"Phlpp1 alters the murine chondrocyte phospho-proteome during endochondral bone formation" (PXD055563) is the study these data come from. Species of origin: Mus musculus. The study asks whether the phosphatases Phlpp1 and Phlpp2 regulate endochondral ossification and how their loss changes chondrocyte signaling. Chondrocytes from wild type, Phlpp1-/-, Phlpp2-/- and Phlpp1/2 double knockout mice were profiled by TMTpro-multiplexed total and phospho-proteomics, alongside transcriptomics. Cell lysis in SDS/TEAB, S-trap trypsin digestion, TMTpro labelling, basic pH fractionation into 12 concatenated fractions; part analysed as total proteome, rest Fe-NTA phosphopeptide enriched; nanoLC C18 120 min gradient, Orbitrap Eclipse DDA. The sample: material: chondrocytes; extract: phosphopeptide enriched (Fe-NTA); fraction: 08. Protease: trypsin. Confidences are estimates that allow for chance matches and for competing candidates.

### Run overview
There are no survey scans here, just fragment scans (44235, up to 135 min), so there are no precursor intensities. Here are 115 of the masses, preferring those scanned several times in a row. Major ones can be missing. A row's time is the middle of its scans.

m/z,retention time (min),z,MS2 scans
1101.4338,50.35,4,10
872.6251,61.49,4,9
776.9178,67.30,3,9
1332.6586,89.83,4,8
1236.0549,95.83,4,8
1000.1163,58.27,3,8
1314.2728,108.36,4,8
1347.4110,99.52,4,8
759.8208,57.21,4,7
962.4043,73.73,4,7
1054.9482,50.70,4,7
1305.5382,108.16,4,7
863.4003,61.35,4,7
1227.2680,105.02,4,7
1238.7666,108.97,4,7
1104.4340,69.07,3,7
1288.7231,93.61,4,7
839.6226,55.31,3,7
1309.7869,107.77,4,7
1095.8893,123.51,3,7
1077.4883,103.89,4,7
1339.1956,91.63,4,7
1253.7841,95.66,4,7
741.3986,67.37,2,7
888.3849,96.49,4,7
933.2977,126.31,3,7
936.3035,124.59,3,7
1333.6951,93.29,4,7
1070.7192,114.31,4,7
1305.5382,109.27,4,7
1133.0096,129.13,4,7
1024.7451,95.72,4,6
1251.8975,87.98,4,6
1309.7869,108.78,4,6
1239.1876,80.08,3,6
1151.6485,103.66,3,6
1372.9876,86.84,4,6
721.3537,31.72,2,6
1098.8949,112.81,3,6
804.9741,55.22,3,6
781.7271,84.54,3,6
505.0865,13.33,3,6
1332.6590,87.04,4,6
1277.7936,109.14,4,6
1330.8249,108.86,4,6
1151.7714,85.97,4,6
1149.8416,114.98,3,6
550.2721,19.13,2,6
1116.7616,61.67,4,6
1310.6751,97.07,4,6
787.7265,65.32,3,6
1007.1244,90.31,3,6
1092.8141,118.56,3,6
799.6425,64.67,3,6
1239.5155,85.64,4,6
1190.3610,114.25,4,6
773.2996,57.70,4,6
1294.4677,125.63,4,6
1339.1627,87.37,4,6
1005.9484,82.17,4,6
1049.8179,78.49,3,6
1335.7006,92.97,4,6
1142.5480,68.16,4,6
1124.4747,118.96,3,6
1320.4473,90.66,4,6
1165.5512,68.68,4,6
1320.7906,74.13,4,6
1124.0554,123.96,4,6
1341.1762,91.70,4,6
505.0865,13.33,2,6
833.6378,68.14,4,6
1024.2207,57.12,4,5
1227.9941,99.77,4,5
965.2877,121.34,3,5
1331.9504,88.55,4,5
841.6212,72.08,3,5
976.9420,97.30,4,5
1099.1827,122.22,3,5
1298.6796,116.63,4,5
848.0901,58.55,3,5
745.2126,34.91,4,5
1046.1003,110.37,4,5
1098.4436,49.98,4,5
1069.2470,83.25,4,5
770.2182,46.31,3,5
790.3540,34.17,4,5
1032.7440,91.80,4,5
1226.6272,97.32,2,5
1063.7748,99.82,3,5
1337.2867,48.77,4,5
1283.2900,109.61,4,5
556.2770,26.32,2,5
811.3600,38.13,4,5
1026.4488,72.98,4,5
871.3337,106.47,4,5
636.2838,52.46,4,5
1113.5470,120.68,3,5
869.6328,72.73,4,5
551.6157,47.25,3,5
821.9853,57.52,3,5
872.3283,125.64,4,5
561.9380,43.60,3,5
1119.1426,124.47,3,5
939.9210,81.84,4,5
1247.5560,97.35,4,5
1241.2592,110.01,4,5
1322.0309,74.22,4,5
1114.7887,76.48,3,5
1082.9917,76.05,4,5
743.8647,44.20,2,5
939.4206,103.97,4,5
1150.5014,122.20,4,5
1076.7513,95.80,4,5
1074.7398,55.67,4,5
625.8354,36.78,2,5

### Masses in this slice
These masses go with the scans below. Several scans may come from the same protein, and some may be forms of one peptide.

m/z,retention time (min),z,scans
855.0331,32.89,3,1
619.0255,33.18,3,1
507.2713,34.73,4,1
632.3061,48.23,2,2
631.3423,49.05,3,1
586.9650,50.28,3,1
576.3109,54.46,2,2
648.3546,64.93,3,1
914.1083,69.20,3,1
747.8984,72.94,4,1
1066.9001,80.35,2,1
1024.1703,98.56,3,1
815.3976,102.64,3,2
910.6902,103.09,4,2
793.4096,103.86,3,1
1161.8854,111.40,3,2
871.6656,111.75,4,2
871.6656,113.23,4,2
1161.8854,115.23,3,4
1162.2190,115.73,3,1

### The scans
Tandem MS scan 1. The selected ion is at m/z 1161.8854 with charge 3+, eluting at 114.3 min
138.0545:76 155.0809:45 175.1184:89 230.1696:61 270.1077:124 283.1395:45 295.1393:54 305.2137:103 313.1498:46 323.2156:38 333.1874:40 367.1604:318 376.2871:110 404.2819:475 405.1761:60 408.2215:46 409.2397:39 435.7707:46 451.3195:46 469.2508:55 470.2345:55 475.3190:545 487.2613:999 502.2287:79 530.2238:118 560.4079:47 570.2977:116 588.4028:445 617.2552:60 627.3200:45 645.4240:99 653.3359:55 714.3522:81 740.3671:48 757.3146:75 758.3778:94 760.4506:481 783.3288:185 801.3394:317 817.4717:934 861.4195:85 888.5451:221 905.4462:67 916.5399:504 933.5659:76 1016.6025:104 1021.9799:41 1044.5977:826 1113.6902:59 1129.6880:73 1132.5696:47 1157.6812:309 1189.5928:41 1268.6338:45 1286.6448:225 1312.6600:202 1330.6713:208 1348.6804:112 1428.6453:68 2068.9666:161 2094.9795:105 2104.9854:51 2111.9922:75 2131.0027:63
Top hit: (tmtpro)-VALGDGVQLPPGDYSTT(ph)PGGTLFSTT(ph)PGGTR
Confidence: low
Alternative assignments: (tmtpro)-VALGDGVQLPPGDY(ph)STTPGGTLFSTT(ph)PGGTR, very low; (tmtpro)-VALGDGVQLPPGDYS(ph)TTPGGTLFSTT(ph)PGGTR, very low; (tmtpro)-VALGDGVQLPPGDYST(ph)TPGGTLFSTT(ph)PGGTR, very low
Fragment annotation (top candidate): [(155.08, "PG internal"), (175.12, "y1"), (270.11, "PGD internal"), (305.21, "tag ion"), (313.15, "PGGT internal"), (333.19, "y3"), (367.16, "PPGD internal"), (376.29, "a1"), (404.28, "b1"), (469.25, "y5-18"), (470.23, "y5-17"), (475.32, "b2"), (487.26, "y5"), (530.22, "PPGDY internal"), (560.41, "a3"), (570.30, "y6-98"), (588.40, "b3"), (617.26, "PPGDYS internal"), (645.42, "b4"), (758.38, "y8-98"), (760.45, "b5"), (817.47, "b6"), (888.55, "a7"), (905.45, "y9-98"), (916.54, "b7"), (1016.60, "a8"), (1044.60, "b8"), (1129.69, "a9"), (1157.68, "b9"), (1330.67, "y14-98"), (1428.65, "y14")]

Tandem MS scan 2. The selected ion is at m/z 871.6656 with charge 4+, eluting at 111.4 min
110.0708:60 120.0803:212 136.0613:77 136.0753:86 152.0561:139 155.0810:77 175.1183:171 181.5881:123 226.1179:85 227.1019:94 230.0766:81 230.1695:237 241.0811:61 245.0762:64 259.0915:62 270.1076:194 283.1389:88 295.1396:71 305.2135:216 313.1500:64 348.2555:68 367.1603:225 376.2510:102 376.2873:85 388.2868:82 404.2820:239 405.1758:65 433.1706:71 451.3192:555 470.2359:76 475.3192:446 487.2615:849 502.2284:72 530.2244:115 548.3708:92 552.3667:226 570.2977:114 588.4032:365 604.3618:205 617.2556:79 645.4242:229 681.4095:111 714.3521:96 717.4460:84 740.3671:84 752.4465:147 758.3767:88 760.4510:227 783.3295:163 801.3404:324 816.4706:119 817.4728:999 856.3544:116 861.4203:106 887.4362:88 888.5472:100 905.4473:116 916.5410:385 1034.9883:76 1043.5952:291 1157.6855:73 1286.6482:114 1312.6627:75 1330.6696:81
Top hit: (tmtpro)-VALGDGVQLPPGDYSTT(ph)PGGTLFSTT(ph)PGGTR
Confidence: low
Alternative assignments: (tmtpro)-VALGDGVQLPPGDY(ph)STTPGGTLFSTT(ph)PGGTR, very low; (tmtpro)-VALGDGVQLPPGDYS(ph)TTPGGTLFSTT(ph)PGGTR, very low; (tmtpro)-VALGDGVQLPPGDYST(ph)TPGGTLFSTT(ph)PGGTR, very low
Fragment annotation (top candidate): [(120.08, "imm(F)"), (136.08, "imm(Y)"), (155.08, "PG internal"), (175.12, "y1"), (230.08, "GDG internal"), (270.11, "PGD internal"), (305.21, "tag ion"), (313.15, "PGGT internal"), (367.16, "PPGD internal"), (376.29, "a1"), (404.28, "b1"), (433.17, "PGDY internal"), (470.24, "y5-17"), (475.32, "b2"), (487.26, "y5"), (530.22, "PPGDY internal"), (570.30, "y6-98"), (588.40, "b3"), (617.26, "PPGDYS internal"), (645.42, "b4"), (758.38, "y8-98"), (760.45, "b5"), (817.47, "b6"), (856.35, "y8"), (888.55, "a7"), (905.45, "y9-98"), (916.54, "b7"), (1157.69, "b9"), (1330.67, "y14-98")]

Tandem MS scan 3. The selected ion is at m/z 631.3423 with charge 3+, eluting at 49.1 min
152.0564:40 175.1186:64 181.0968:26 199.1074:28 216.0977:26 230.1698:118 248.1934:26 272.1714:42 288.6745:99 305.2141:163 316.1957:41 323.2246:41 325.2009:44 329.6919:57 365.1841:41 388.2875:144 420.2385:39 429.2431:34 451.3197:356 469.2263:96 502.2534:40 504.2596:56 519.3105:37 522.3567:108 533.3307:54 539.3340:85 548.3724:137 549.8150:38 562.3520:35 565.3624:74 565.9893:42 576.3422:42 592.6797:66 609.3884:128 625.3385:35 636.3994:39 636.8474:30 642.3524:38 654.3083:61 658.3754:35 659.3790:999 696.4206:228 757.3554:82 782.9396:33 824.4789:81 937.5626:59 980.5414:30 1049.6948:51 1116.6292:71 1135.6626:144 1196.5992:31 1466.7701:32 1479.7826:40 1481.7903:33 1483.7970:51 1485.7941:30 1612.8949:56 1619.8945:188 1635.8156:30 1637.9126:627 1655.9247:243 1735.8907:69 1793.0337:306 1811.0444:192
Top hit: (tmtpro)-RDT(ph)PTLQSSAK(tmtpro)
Confidence: very high
Fragment annotation: [(181.10, "PT-18 internal"), (199.11, "PT internal"), (216.10, "QS internal"), (288.67, "b2^2"), (305.21, "tag ion"), (429.24, "b5-98^2"), (451.32, "y1"), (469.23, "b5-18^2"), (522.36, "y2"), (549.82, "b7-98^2"), (576.34, "b2"), (609.39, "y3"), (625.34, "precursor-18^3"), (636.85, "b9-98^2"), (659.38, "b3-98"), (696.42, "y4"), (757.36, "b3"), (824.48, "y5"), (937.56, "y6"), (1135.66, "y8"), (1196.60, "b7")]

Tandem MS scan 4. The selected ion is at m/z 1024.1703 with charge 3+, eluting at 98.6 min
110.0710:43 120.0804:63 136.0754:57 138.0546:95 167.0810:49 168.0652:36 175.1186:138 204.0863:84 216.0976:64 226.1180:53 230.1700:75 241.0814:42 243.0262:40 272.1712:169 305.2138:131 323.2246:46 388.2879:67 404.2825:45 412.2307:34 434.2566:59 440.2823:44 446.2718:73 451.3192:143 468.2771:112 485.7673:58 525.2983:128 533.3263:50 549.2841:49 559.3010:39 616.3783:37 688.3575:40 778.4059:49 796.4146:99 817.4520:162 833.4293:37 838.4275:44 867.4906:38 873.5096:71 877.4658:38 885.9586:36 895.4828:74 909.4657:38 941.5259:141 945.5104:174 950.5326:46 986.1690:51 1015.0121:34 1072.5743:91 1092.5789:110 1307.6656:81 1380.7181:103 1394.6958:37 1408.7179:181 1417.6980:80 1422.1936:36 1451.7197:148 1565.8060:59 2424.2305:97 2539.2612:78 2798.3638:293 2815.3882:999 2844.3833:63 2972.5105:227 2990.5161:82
Top hit: (tmtpro)-EDRPVS(ph)FYQLGSSQFQSNAVSLAR
Confidence: very high
Fragment annotation: [(120.08, "imm(F)"), (136.08, "imm(Y)"), (175.12, "y1"), (305.21, "tag ion"), (434.26, "b1"), (446.27, "y4"), (485.77, "b6-98^2"), (549.28, "b2"), (559.30, "b7-98^2"), (616.38, "y6"), (688.36, "b3-17"), (817.45, "y8"), (833.43, "b12-98^2"), (838.43, "y16-17^2"), (945.51, "y9"), (1092.58, "y10"), (1307.67, "y12"), (1394.70, "y13"), (1408.72, "b9-98"), (1451.72, "y14"), (2424.23, "y22-98"), (2539.26, "y23-98")]

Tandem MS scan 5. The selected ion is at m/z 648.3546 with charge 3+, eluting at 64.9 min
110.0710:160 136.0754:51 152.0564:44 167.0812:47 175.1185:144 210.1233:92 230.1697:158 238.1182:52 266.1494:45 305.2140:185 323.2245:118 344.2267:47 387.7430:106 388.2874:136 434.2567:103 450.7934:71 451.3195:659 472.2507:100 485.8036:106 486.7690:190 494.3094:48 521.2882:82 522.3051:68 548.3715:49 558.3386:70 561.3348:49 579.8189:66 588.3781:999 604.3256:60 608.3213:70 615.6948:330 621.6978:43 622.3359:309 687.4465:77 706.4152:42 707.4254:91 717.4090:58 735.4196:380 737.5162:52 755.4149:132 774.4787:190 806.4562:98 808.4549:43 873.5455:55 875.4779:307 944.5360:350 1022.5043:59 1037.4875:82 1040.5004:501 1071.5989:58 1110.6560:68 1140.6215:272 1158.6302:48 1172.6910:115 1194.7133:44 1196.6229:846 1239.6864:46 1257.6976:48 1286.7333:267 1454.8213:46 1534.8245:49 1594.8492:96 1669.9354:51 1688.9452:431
Top hit: (tmtpro)-ESTIAS(ph)PVSVHK(tmtpro)
Confidence: very high
Fragment annotation: [(110.07, "imm(H)"), (305.21, "tag ion"), (344.23, "y3^2"), (387.74, "y4^2"), (434.26, "b1"), (451.32, "y1"), (485.80, "y6^2"), (521.29, "b2"), (588.38, "y2"), (604.33, "b3-18"), (615.69, "precursor-98^3"), (622.34, "b3"), (687.45, "y3"), (706.42, "y11-98^2"), (707.43, "a4"), (717.41, "b4-18"), (735.42, "b4"), (774.48, "y4"), (806.46, "b5"), (873.55, "y5"), (875.48, "b6-98"), (1071.60, "b8-98"), (1110.66, "y8-98"), (1158.63, "b9-98"), (1257.70, "b10-98")]

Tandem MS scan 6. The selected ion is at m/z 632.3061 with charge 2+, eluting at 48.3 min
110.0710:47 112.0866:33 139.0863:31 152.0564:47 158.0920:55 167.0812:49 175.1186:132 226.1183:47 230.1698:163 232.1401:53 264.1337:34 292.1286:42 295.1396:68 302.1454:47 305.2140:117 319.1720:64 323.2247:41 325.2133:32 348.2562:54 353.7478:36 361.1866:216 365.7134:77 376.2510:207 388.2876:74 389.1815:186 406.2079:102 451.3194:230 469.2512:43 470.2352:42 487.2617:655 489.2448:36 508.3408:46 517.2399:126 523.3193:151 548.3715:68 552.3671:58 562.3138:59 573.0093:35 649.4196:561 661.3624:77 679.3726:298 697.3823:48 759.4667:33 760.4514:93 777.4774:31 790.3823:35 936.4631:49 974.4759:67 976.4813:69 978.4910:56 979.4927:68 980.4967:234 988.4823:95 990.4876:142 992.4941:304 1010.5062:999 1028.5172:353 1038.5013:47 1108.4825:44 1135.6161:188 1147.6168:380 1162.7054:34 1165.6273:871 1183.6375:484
Top hit: (tmtpro)-AFSS(ph)PASGR
Confidence: high
Alternative assignments: (tmtpro)-AFS(ph)SPASGR, very low
Fragment annotation (top candidate): [(112.09, "imm(R-17)"), (158.09, "y1-17"), (175.12, "y1"), (232.14, "y2"), (302.15, "y3-17"), (305.21, "tag ion"), (319.17, "y3"), (348.26, "a1"), (376.25, "b1"), (469.25, "y5-18"), (470.24, "y5-17"), (487.26, "y5"), (523.32, "b2"), (679.37, "b4-98"), (790.38, "y8-98")]

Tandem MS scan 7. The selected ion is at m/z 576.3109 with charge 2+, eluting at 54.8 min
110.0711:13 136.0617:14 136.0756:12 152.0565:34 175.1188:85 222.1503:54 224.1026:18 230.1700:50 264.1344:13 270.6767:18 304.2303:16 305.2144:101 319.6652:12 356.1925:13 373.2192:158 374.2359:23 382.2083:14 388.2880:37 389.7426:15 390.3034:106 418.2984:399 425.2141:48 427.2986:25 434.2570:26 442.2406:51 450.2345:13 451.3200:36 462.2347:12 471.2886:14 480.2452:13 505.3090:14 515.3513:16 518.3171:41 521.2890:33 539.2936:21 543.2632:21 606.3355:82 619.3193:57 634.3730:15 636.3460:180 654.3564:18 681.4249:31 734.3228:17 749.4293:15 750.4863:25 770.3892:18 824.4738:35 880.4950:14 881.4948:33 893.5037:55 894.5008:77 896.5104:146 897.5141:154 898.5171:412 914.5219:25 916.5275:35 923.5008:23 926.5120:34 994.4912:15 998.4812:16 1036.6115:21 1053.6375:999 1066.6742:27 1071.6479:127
Top hit: (tmtpro)-LPPS(ph)PTR
Confidence: moderate
Fragment annotation: [(175.12, "y1"), (305.21, "tag ion"), (356.19, "y3-17"), (373.22, "y3"), (390.30, "a1"), (418.30, "b1"), (442.24, "y4-98"), (515.35, "b2"), (539.29, "y5-98"), (636.35, "y6-98"), (681.42, "b4-98"), (734.32, "y6")]

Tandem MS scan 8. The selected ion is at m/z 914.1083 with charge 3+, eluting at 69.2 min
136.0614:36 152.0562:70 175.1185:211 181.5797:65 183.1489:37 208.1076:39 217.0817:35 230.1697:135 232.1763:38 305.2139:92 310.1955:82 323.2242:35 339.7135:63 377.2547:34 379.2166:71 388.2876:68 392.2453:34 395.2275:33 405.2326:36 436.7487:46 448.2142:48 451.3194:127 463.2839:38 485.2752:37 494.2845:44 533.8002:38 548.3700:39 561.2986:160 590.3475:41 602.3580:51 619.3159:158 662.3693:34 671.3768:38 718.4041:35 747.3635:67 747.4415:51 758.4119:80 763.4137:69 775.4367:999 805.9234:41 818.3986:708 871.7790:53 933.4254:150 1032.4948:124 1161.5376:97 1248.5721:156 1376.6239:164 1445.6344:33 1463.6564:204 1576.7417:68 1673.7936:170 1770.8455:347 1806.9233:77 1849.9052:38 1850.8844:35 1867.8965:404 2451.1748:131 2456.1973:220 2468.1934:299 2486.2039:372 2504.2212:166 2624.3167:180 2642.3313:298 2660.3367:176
Top hit: (tmtpro)-SARSS(ph)PPPLSGASEVDAGELGSER
Confidence: high
Alternative assignments: (tmtpro)-SARS(ph)SPPPLSGASEVDAGELGSER, very low
Fragment annotation (top candidate): [(175.12, "y1"), (217.08, "SE internal"), (305.21, "tag ion"), (310.20, "b3^2"), (392.25, "b1"), (395.23, "PPLS internal"), (436.75, "b6-98^2"), (448.21, "y4"), (463.28, "b2"), (485.28, "b7-98^2"), (533.80, "b8-98^2"), (561.30, "y5"), (590.35, "b9-98^2"), (602.36, "b3-17"), (662.37, "b11-98^2"), (747.36, "y7"), (775.44, "b5-98"), (805.92, "b14-98^2"), (818.40, "y8"), (933.43, "y9"), (1032.49, "y10"), (1161.54, "y11"), (1248.57, "y12"), (1376.62, "y14"), (1445.63, "y15-18"), (1463.66, "y15"), (1576.74, "y16"), (1673.79, "y17"), (1770.85, "y18"), (1849.91, "y19-18"), (1850.88, "y19-17"), (1867.90, "y19")]

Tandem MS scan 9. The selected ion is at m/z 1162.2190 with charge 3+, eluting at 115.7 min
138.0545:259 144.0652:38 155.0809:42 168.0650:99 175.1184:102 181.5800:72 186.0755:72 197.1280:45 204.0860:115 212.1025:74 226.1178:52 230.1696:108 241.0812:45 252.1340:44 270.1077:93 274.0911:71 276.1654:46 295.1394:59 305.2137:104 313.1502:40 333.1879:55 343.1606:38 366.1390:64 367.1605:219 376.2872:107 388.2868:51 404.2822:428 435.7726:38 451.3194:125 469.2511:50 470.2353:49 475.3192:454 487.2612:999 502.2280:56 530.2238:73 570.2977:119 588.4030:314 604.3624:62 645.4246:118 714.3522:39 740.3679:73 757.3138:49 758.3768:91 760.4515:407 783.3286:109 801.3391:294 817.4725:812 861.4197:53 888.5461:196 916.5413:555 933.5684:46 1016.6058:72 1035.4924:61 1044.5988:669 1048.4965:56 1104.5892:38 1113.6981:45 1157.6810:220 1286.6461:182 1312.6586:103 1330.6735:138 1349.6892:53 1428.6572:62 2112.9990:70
Top hit: (tmtpro)-VALGDGVQLPPGDYSTT(ph)PGGTLFSTT(ph)PGGTR with an M+1 precursor
Confidence: very low
Alternative assignments: (tmtpro)-VALGDGVQLPPGDY(ph)STTPGGTLFSTT(ph)PGGTR with an M+1 precursor, very low; (tmtpro)-VALGDGVQLPPGDYS(ph)TTPGGTLFSTT(ph)PGGTR with an M+1 precursor, very low; (tmtpro)-VALGDGVQLPPGDYST(ph)TPGGTLFSTT(ph)PGGTR with an M+1 precursor, very low
Fragment annotation (top candidate): [(155.08, "PG internal"), (175.12, "y1"), (212.10, "PGG internal"), (252.13, "PPG internal"), (270.11, "PGD internal"), (276.17, "y2"), (305.21, "tag ion"), (313.15, "PGGT internal"), (333.19, "y3"), (343.16, "LGDG internal"), (367.16, "PPGD internal"), (376.29, "a1"), (404.28, "b1"), (469.25, "y5-18"), (470.24, "y5-17"), (475.32, "b2"), (487.26, "y5"), (530.22, "PPGDY internal"), (570.30, "y6-98"), (588.40, "b3"), (645.42, "b4"), (758.38, "y8-98"), (760.45, "b5"), (817.47, "b6"), (888.55, "a7"), (916.54, "b7"), (1016.61, "a8"), (1044.60, "b8"), (1157.68, "b9"), (1330.67, "y14-98"), (1428.66, "y14")]

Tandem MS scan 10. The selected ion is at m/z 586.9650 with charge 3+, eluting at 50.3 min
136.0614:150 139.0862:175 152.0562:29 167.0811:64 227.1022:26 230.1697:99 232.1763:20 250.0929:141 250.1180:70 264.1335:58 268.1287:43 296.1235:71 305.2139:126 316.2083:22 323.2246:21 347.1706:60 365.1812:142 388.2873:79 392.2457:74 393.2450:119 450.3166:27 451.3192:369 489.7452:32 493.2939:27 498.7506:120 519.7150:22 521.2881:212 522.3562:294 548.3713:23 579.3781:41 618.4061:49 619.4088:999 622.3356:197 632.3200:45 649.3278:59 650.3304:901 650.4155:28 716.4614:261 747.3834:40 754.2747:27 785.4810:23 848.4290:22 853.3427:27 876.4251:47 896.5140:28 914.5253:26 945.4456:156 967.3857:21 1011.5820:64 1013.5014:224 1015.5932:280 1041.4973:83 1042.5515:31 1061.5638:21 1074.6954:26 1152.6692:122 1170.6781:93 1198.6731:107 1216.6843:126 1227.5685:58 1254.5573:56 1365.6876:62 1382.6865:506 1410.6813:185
Top hit: (tmtpro)-SEEPES(ph)PPAK(tmtpro)
Confidence: very high
Fragment annotation: [(227.10, "EP internal"), (305.21, "tag ion"), (392.25, "b1"), (393.25, "y5-98^2"), (451.32, "y1"), (493.29, "a2"), (521.29, "b2"), (522.36, "y2"), (619.41, "y3"), (622.34, "a3"), (632.32, "b3-18"), (650.33, "b3"), (716.46, "y4"), (747.38, "b4"), (785.48, "y5-98"), (848.43, "a5"), (876.43, "b5"), (914.53, "y6-98"), (945.45, "b6-98"), (1011.58, "y7-98")]

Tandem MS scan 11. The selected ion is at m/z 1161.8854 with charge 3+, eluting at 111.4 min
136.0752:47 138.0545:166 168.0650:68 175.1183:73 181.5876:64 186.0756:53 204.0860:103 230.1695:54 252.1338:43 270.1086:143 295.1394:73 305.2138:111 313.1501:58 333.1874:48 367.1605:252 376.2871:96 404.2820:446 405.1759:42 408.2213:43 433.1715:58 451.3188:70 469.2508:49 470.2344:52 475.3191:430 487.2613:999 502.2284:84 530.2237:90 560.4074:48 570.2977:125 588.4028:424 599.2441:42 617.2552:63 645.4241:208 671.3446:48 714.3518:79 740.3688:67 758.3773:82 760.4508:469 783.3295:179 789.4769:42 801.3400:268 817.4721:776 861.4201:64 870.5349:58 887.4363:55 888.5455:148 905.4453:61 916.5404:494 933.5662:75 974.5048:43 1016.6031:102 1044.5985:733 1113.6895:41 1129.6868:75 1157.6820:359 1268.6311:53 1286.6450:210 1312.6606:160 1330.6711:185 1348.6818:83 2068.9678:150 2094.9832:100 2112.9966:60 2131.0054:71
Top hit: (tmtpro)-VALGDGVQLPPGDYSTT(ph)PGGTLFSTT(ph)PGGTR
Confidence: low
Alternative assignments: (tmtpro)-VALGDGVQLPPGDY(ph)STTPGGTLFSTT(ph)PGGTR, very low; (tmtpro)-VALGDGVQLPPGDYS(ph)TTPGGTLFSTT(ph)PGGTR, very low; (tmtpro)-VALGDGVQLPPGDYST(ph)TPGGTLFSTT(ph)PGGTR, very low
Fragment annotation (top candidate): [(136.08, "imm(Y)"), (175.12, "y1"), (252.13, "PPG internal"), (270.11, "PGD internal"), (305.21, "tag ion"), (313.15, "PGGT internal"), (333.19, "y3"), (367.16, "PPGD internal"), (376.29, "a1"), (404.28, "b1"), (433.17, "PGDY internal"), (469.25, "y5-18"), (470.23, "y5-17"), (475.32, "b2"), (487.26, "y5"), (530.22, "PPGDY internal"), (560.41, "a3"), (570.30, "y6-98"), (588.40, "b3"), (617.26, "PPGDYS internal"), (645.42, "b4"), (671.34, "y7-98"), (758.38, "y8-98"), (760.45, "b5"), (789.48, "a6"), (817.47, "b6"), (888.55, "a7"), (905.45, "y9-98"), (916.54, "b7"), (1016.60, "a8"), (1044.60, "b8"), (1129.69, "a9"), (1157.68, "b9"), (1330.67, "y14-98")]

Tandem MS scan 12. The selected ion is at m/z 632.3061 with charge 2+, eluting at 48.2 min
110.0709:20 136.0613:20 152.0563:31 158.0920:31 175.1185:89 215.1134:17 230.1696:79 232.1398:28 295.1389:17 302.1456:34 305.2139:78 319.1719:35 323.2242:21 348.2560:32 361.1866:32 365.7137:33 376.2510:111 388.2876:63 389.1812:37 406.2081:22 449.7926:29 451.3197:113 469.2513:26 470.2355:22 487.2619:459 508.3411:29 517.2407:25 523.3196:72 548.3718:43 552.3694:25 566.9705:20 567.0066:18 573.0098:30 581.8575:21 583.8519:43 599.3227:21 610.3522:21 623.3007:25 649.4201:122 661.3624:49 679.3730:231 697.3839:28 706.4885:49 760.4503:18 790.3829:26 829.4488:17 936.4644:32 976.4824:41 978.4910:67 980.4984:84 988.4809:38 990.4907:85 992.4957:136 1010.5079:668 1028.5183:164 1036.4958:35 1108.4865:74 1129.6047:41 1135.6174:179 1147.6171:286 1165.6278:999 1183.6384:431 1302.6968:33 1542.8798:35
Same precursor as scan 6 and at about the same time. Recurring here: scan 6's b1, b2, y1, y2, y3 and y5.
Top hit: (tmtpro)-AFSS(ph)PASGR
Confidence: very high
Fragment annotation: [(158.09, "y1-17"), (175.12, "y1"), (215.11, "y2-17"), (232.14, "y2"), (302.15, "y3-17"), (305.21, "tag ion"), (319.17, "y3"), (348.26, "a1"), (376.25, "b1"), (469.25, "y5-18"), (470.24, "y5-17"), (487.26, "y5"), (523.32, "b2"), (610.35, "b3"), (623.30, "precursor-18^2"), (679.37, "b4-98"), (790.38, "y8-98")]

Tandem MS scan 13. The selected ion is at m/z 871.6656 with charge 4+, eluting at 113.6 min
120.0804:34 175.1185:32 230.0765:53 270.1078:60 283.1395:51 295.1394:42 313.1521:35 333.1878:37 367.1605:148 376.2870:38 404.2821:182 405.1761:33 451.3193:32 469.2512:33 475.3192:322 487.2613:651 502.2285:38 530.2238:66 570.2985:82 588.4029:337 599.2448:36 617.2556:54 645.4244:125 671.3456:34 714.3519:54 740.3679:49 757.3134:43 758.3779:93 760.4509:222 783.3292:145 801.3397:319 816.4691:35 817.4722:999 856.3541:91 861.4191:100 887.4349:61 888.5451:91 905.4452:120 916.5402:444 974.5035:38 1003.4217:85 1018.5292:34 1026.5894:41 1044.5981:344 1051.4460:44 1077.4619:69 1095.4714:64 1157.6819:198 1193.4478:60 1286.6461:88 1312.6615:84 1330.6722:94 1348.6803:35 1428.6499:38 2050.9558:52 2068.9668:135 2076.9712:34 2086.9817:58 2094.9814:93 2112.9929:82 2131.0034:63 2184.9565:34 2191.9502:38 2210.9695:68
Top hit: (tmtpro)-VALGDGVQLPPGDYSTT(ph)PGGTLFSTT(ph)PGGTR
Confidence: low
Alternative assignments: (tmtpro)-VALGDGVQLPPGDYS(ph)TTPGGTLFSTT(ph)PGGTR, very low; (tmtpro)-VALGDGVQLPPGDYST(ph)TPGGTLFSTT(ph)PGGTR, very low; (tmtpro)-VALGDGVQLPPGDY(ph)STTPGGTLFSTT(ph)PGGTR, very low
Fragment annotation (top candidate): [(120.08, "imm(F)"), (175.12, "y1"), (230.08, "GDG internal"), (270.11, "PGD internal"), (313.15, "PGGT internal"), (333.19, "y3"), (367.16, "PPGD internal"), (376.29, "a1"), (404.28, "b1"), (469.25, "y5-18"), (475.32, "b2"), (487.26, "y5"), (530.22, "PPGDY internal"), (570.30, "y6-98"), (588.40, "b3"), (617.26, "PPGDYS internal"), (645.42, "b4"), (671.35, "y7-98"), (758.38, "y8-98"), (760.45, "b5"), (817.47, "b6"), (856.35, "y8"), (888.55, "a7"), (905.45, "y9-98"), (916.54, "b7"), (1003.42, "y9"), (1018.53, "y10-98"), (1026.59, "b8-18"), (1044.60, "b8"), (1157.68, "b9"), (1330.67, "y14-98"), (1428.65, "y14")]

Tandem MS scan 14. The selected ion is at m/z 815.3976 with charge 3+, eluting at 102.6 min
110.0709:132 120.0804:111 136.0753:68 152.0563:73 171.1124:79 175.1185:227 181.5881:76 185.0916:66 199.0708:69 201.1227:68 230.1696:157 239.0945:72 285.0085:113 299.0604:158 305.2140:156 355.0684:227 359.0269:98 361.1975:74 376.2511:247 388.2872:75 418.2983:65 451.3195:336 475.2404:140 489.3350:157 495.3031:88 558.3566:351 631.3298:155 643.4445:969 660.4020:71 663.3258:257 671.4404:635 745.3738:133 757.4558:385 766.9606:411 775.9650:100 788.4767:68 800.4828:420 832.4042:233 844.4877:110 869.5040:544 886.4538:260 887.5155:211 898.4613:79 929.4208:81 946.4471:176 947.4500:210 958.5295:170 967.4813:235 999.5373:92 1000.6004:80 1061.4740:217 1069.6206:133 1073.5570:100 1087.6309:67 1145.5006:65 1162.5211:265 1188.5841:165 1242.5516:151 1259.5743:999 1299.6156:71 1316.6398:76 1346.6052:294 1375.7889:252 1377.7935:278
Top hit: (tmtpro)-ALS(ph)IESLSPTDNSNGVNWR
Confidence: very high
Fragment annotation: [(175.12, "y1"), (185.09, "SP internal"), (201.12, "SL internal"), (305.21, "tag ion"), (361.20, "y2"), (376.25, "b1"), (475.24, "y3"), (489.34, "b2"), (558.36, "b3-98"), (631.33, "y5"), (671.44, "b4-98"), (745.37, "y6"), (800.48, "b5-98"), (832.40, "y7"), (887.52, "b6-98"), (898.46, "b5"), (929.42, "y8-17"), (946.45, "y8"), (947.45, "y8 isotope"), (967.48, "b6-18"), (1000.60, "b7-98"), (1061.47, "y9"), (1087.63, "b8-98"), (1145.50, "y10-17"), (1162.52, "y10"), (1242.55, "y11-17"), (1259.57, "y11"), (1346.61, "y12")]

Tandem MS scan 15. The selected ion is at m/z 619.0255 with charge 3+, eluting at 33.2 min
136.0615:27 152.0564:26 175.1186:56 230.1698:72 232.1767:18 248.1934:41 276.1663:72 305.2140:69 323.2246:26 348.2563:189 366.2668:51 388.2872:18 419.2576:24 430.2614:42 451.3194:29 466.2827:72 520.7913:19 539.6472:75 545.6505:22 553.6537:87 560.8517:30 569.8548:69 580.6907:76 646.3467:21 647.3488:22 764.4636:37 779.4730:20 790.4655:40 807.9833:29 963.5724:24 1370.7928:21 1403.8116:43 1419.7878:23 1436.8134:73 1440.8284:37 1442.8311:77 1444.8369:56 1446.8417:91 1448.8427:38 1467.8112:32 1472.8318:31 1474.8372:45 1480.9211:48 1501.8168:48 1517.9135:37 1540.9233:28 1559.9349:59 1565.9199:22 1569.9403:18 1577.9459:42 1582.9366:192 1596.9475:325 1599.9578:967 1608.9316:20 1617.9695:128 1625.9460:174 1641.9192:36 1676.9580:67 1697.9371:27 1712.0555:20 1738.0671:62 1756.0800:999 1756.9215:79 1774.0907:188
Top hit: (tmtpro)-NK(tmtpro)S(ph)K(tmtpro)ETR
Confidence: high
Fragment annotation: [(175.12, "y1"), (276.17, "y2"), (305.21, "tag ion"), (419.26, "b1"), (790.47, "b5^2"), (1419.79, "y6-17"), (1436.81, "y6")]

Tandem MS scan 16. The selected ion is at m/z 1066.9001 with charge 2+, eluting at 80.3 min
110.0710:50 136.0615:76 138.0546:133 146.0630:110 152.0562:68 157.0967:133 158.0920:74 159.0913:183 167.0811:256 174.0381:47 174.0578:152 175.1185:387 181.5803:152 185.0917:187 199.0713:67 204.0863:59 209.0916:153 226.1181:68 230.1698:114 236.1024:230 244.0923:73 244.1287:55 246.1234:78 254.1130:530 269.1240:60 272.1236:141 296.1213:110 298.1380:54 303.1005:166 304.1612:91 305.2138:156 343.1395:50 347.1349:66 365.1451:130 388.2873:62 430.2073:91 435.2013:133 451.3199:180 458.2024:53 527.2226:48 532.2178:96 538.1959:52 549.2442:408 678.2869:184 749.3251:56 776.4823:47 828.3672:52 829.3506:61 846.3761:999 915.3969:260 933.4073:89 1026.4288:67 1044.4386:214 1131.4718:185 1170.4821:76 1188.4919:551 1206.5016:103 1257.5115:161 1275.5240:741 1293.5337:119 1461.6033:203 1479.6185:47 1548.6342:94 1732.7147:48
Top hit: (ac)-MEPSSWSGSES(ph)PAENMER
Confidence: high
Alternative assignments: (ac)-MEPSSWSGS(ph)ESPAENMER, very low
Fragment annotation (top candidate): [(146.06, "a1"), (157.10, "PS-28 internal"), (158.09, "y1-17"), (159.09, "imm(W)"), (167.08, "PS-18 internal"), (174.06, "b1"), (175.12, "y1"), (185.09, "PS internal"), (244.09, "EN internal"), (254.11, "PSS-18 internal"), (272.12, "PSS internal"), (298.14, "PAE internal"), (303.10, "b2"), (304.16, "y2"), (435.20, "y3"), (458.20, "PSSW internal"), (532.22, "y4-17"), (549.24, "y4"), (678.29, "y5"), (749.33, "y6"), (828.37, "y7-18"), (829.35, "y7-17"), (846.38, "y7"), (915.40, "y8-98"), (1044.44, "y9-98"), (1131.47, "y10-98"), (1188.49, "y11-98"), (1275.52, "y12-98"), (1461.60, "y13-98"), (1548.63, "y14-98"), (1732.71, "y16-98")]

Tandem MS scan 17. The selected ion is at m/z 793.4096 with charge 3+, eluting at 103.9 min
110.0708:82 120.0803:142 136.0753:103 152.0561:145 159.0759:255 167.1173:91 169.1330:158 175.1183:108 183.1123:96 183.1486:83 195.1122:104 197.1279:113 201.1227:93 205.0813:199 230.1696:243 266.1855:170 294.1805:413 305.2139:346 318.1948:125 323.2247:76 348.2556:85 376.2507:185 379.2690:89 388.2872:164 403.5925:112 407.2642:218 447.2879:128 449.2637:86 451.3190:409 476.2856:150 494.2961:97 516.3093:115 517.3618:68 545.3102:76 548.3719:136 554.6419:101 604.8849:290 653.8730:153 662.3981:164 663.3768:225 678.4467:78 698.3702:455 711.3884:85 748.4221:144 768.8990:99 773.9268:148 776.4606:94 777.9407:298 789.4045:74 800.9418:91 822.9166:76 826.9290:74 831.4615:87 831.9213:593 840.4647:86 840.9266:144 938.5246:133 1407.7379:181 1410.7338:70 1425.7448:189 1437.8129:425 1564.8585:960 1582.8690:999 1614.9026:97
Top hit: (tmtpro)-AAS(ph)FLK(tmtpro)DDGSPPVLSAD
Confidence: very high
Fragment annotation: [(120.08, "imm(F)"), (205.08, "y2"), (294.18, "PPV internal"), (305.21, "tag ion"), (348.26, "a1"), (376.25, "b1"), (407.26, "PPVL internal"), (447.29, "b2"), (494.30, "PPVLS internal"), (516.31, "b3-98"), (604.88, "b6-98^2"), (653.87, "b6^2"), (662.40, "b7-98^2"), (663.38, "b4-98"), (698.37, "y7"), (711.39, "b7^2"), (748.42, "b9-98^2"), (768.90, "b8^2"), (776.46, "b5-98"), (831.92, "b10-18^2"), (840.46, "b11-98^2"), (840.93, "b10^2"), (938.52, "b13-98^2"), (1582.87, "b10-98")]

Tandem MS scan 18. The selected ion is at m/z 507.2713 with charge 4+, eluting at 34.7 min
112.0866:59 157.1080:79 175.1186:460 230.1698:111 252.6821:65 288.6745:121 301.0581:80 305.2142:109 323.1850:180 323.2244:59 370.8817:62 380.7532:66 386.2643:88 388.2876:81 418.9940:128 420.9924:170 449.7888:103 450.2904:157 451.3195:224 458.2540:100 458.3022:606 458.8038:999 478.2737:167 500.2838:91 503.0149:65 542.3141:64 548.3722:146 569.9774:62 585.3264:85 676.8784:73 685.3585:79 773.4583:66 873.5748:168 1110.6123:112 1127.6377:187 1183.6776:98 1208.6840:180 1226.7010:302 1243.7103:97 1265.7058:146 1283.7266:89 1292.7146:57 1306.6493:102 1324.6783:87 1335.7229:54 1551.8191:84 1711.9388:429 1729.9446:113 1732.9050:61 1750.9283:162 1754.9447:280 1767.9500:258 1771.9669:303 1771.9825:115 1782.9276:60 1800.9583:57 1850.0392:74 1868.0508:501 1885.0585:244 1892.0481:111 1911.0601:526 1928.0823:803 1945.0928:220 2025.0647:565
Top hit: (tmtpro)-RDS(ph)GVGASLTRPNRR
Confidence: high
Fragment annotation: [(112.09, "imm(R-17)"), (157.11, "y1-18"), (175.12, "y1"), (288.67, "b2^2"), (305.21, "tag ion"), (323.19, "b3-98^2"), (503.01, "precursor-17^4"), (542.31, "y4"), (676.88, "y13-98^2"), (1110.61, "y10-17"), (1127.64, "y10"), (1208.68, "y11-18"), (1226.70, "y11"), (1265.71, "y12-18"), (1283.73, "y12")]

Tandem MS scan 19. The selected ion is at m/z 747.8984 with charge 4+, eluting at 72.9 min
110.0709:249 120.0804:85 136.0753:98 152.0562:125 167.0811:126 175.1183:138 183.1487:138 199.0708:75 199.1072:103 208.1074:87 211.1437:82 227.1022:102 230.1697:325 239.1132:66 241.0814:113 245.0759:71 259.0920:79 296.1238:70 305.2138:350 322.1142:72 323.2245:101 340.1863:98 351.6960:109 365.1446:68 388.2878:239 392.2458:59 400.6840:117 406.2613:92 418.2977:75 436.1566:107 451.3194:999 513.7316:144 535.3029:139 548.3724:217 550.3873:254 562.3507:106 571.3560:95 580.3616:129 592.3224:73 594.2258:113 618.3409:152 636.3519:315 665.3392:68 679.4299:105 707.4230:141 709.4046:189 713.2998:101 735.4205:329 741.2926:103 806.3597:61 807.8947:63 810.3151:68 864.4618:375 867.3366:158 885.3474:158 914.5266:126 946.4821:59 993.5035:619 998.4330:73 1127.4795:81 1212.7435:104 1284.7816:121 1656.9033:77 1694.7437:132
Top hit: (tmtpro)-TETVEEPLEEDEAAK(tmtpro)EEK(tmtpro)
Confidence: very high
Fragment annotation: [(305.21, "tag ion"), (340.19, "EPL internal"), (406.26, "b1"), (451.32, "y1"), (535.30, "b2"), (562.35, "y2-18"), (571.36, "y4^2"), (580.36, "y2"), (618.34, "b3-18"), (636.35, "b3"), (707.42, "a4"), (709.40, "y3"), (713.30, "PLEEDE internal"), (735.42, "b4"), (864.46, "b5"), (993.50, "b6"), (1212.74, "y5"), (1656.90, "y9")]

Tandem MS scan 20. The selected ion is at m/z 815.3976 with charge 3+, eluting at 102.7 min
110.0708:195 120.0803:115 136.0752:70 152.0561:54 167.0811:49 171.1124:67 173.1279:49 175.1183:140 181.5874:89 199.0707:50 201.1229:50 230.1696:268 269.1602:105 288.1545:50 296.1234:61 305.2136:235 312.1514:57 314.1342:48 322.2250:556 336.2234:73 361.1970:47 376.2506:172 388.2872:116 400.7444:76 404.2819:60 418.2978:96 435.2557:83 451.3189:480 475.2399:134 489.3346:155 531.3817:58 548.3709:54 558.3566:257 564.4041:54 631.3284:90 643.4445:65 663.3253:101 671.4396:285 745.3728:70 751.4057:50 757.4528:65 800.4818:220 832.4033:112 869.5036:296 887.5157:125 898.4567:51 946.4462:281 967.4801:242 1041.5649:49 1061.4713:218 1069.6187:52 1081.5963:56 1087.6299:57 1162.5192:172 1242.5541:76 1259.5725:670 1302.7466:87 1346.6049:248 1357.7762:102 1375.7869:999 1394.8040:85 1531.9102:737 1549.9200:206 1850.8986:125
Same precursor as scan 14 and at about the same time. The peaks in common include that scan's y5, y6, y7, y8, y9, y10, y11 and y12.
Top hit: (tmtpro)-ALS(ph)IESLSPTDNSNGVNWR
Confidence: very high
Fragment annotation: [(175.12, "y1"), (288.15, "SLS internal"), (296.12, "PTD-18 internal"), (305.21, "tag ion"), (314.13, "PTD internal"), (361.20, "y2"), (376.25, "b1"), (475.24, "y3"), (489.33, "b2"), (558.36, "b3-98"), (631.33, "y5"), (671.44, "b4-98"), (745.37, "y6"), (751.41, "b4-18"), (800.48, "b5-98"), (832.40, "y7"), (887.52, "b6-98"), (898.46, "b5"), (946.45, "y8"), (967.48, "b6-18"), (1061.47, "y9"), (1087.63, "b8-98"), (1162.52, "y10"), (1242.55, "y11-17"), (1259.57, "y11"), (1346.60, "y12")]

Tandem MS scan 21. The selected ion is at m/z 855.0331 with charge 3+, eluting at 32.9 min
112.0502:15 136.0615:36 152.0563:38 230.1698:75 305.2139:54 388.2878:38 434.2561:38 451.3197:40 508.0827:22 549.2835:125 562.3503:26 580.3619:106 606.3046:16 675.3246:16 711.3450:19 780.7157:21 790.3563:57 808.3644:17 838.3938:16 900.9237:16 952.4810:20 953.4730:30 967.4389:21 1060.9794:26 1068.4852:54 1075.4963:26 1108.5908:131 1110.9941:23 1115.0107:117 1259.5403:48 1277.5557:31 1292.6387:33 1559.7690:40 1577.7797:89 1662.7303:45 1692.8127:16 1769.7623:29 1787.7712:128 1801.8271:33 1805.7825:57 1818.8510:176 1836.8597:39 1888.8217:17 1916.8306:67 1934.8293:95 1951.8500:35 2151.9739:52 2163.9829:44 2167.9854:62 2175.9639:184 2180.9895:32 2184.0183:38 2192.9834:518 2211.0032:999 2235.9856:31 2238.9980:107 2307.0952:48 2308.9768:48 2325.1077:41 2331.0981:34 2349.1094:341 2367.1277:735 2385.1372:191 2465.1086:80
Top hit: (tmtpro)-EDGS(ph)DRES(ph)DREQDEK(tmtpro)
Confidence: high
Fragment annotation: [(305.21, "tag ion"), (434.26, "b1"), (451.32, "y1"), (549.28, "b2"), (562.35, "y2-18"), (580.36, "y2"), (606.30, "b3"), (675.32, "b4-98"), (711.35, "y9-98^2"), (790.36, "b5-98"), (952.48, "y5"), (1075.50, "b7-98"), (1108.59, "y6"), (1292.64, "y8-98"), (1577.78, "y10-98"), (1692.81, "y11-98"), (1916.83, "y13-98")]

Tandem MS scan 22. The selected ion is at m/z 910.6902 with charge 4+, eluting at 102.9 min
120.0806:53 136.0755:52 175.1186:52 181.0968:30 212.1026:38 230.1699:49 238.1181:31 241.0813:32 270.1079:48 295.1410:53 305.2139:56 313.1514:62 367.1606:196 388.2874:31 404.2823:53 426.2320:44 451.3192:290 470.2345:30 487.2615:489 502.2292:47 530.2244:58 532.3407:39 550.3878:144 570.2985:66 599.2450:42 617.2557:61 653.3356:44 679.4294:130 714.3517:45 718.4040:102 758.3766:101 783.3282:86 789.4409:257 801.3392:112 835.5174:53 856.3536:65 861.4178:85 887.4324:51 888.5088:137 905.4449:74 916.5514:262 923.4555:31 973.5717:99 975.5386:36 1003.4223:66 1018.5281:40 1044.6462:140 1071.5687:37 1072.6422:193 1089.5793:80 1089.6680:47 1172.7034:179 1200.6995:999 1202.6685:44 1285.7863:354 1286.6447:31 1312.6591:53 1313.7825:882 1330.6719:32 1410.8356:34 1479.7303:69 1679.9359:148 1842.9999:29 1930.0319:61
Top hit: (tmtpro)-RVALGDGVQLPPGDYSTT(ph)PGGTLFSTT(ph)PGGTR
Confidence: moderate
Alternative assignments: (tmtpro)-RVALGDGVQLPPGDYST(ph)TPGGTLFSTT(ph)PGGTR, very low; (tmtpro)-RVALGDGVQLPPGDYS(ph)TTPGGTLFSTT(ph)PGGTR, very low
Fragment annotation (top candidate): [(120.08, "imm(F)"), (136.08, "imm(Y)"), (175.12, "y1"), (212.10, "PGG internal"), (270.11, "PGD internal"), (305.21, "tag ion"), (313.15, "PGGT internal"), (367.16, "PPGD internal"), (426.23, "PGGTL internal"), (470.23, "y5-17"), (487.26, "y5"), (530.22, "PPGDY internal"), (570.30, "y6-98"), (617.26, "PPGDYS internal"), (758.38, "y8-98"), (856.35, "y8"), (905.44, "y9-98"), (916.55, "b6"), (973.57, "b7"), (1003.42, "y9"), (1018.53, "y10-98"), (1044.65, "a8"), (1072.64, "b8"), (1172.70, "a9"), (1200.70, "b9"), (1285.79, "a10"), (1313.78, "b10"), (1330.67, "y14-98"), (1410.84, "b11"), (1679.94, "b14"), (1843.00, "b15"), (1930.03, "b16")]

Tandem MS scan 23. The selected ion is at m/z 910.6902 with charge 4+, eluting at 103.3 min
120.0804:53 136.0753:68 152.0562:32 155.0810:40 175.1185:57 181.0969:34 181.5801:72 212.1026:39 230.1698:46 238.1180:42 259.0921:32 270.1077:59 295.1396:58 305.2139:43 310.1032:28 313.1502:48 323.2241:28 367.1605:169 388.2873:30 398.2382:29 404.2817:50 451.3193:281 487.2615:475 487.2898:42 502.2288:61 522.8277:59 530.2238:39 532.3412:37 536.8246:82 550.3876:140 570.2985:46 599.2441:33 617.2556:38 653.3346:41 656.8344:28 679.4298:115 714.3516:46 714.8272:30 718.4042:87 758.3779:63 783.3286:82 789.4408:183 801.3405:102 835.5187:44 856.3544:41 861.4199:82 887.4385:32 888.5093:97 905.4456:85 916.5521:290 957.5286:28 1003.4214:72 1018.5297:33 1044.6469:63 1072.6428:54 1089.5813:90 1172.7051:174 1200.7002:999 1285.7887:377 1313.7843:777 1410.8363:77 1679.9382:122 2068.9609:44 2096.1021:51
Top hit: (tmtpro)-RVALGDGVQLPPGDYSTT(ph)PGGTLFSTT(ph)PGGTR
Confidence: low
Alternative assignments: (tmtpro)-RVALGDGVQLPPGDYS(ph)TTPGGTLFSTT(ph)PGGTR, very low; (tmtpro)-RVALGDGVQLPPGDYST(ph)TPGGTLFSTT(ph)PGGTR, very low; (tmtpro)-RVALGDGVQLPPGDY(ph)STTPGGTLFSTT(ph)PGGTR, very low
Fragment annotation (top candidate): [(120.08, "imm(F)"), (136.08, "imm(Y)"), (155.08, "PG internal"), (175.12, "y1"), (212.10, "PGG internal"), (270.11, "PGD internal"), (305.21, "tag ion"), (313.15, "PGGT internal"), (367.16, "PPGD internal"), (398.24, "GVQL internal"), (487.26, "y5"), (487.29, "b7^2"), (530.22, "PPGDY internal"), (536.82, "b8^2"), (570.30, "y6-98"), (617.26, "PPGDYS internal"), (714.83, "y14^2"), (758.38, "y8-98"), (856.35, "y8"), (905.45, "y9-98"), (916.55, "b6"), (1003.42, "y9"), (1018.53, "y10-98"), (1044.65, "a8"), (1072.64, "b8"), (1172.71, "a9"), (1200.70, "b9"), (1285.79, "a10"), (1313.78, "b10"), (1410.84, "b11"), (1679.94, "b14")]

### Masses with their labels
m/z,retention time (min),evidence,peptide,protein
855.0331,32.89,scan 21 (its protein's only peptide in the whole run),(tmtpro)-EDGS(ph)DRES(ph)DREQDEK(tmtpro),Sec63 (rests on one peptide)
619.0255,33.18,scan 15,(tmtpro)-NK(tmtpro)S(ph)K(tmtpro)ETR,Rbm28
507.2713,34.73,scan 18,(tmtpro)-RDS(ph)GVGASLTRPNRR,Stard13
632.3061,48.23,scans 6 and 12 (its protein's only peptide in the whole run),(tmtpro)-AFSS(ph)PASGR,Taf2 (rests on one peptide)
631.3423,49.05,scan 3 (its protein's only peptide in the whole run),(tmtpro)-RDT(ph)PTLQSSAK(tmtpro),Cilk1 (rests on one peptide)
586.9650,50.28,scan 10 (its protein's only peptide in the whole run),(tmtpro)-SEEPES(ph)PPAK(tmtpro),Zmym6 (rests on one peptide)
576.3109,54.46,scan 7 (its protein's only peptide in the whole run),(tmtpro)-LPPS(ph)PTR (uncertain),"Mvb12b, if the peptide is right (rests on one peptide)"
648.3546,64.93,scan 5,(tmtpro)-ESTIAS(ph)PVSVHK(tmtpro),Rbm28
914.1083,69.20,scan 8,(tmtpro)-SARSS(ph)PPPLSGASEVDAGELGSER (site uncertain),Dpy19l1
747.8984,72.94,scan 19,(tmtpro)-TETVEEPLEEDEAAK(tmtpro)EEK(tmtpro),Hsp90b1
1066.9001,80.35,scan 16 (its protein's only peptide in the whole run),(ac)-MEPSSWSGSES(ph)PAENMER (site uncertain),Tead1 (rests on one peptide)
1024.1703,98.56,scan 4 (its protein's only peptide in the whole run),(tmtpro)-EDRPVS(ph)FYQLGSSQFQSNAVSLAR,Asap2 (rests on one peptide)
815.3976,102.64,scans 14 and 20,(tmtpro)-ALS(ph)IESLSPTDNSNGVNWR,Stard13
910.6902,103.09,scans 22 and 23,(tmtpro)-RVALGDGVQLPPGDYSTT(ph)PGGTLFSTT(ph)PGGTR (site uncertain),Eif4ebp1
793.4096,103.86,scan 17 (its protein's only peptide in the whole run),(tmtpro)-AAS(ph)FLK(tmtpro)DDGSPPVLSAD,Riok3 (rests on one peptide)
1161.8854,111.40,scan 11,(tmtpro)-VALGDGVQLPPGDYSTT(ph)PGGTLFSTT(ph)PGGTR (site uncertain),Eif4ebp1
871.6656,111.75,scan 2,(tmtpro)-VALGDGVQLPPGDYSTT(ph)PGGTLFSTT(ph)PGGTR (only a guess),"Eif4ebp1, if the peptide is right"
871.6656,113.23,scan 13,(tmtpro)-VALGDGVQLPPGDYSTT(ph)PGGTLFSTT(ph)PGGTR (site uncertain),Eif4ebp1
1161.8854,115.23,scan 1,(tmtpro)-VALGDGVQLPPGDYSTT(ph)PGGTLFSTT(ph)PGGTR (site uncertain),Eif4ebp1
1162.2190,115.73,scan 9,(tmtpro)-VALGDGVQLPPGDYSTT(ph)PGGTLFSTT(ph)PGGTR with an M+1 precursor (site uncertain),Eif4ebp1

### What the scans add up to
- Scans 1, 9, 11, 13, 22 and 23: 2 peptides of Eukaryotic translation initiation factor 4E-binding protein 1 (Eif4ebp1, Q60876). These scans cover residues 19-50 of its 117 residues. Scan 2 may belong here too.
- Scans 5 and 15: 2 peptides of RNA-binding protein 28 (Rbm28, Q8CGC6). These scans cover residues 84-90 and 247-258 of its 750 residues.
- Scans 14, 18 and 20: 2 peptides of StAR-related lipid transfer protein 13 (Stard13, Q923Q2). These scans cover residues 409-427 and 570-584 of its 1113 residues.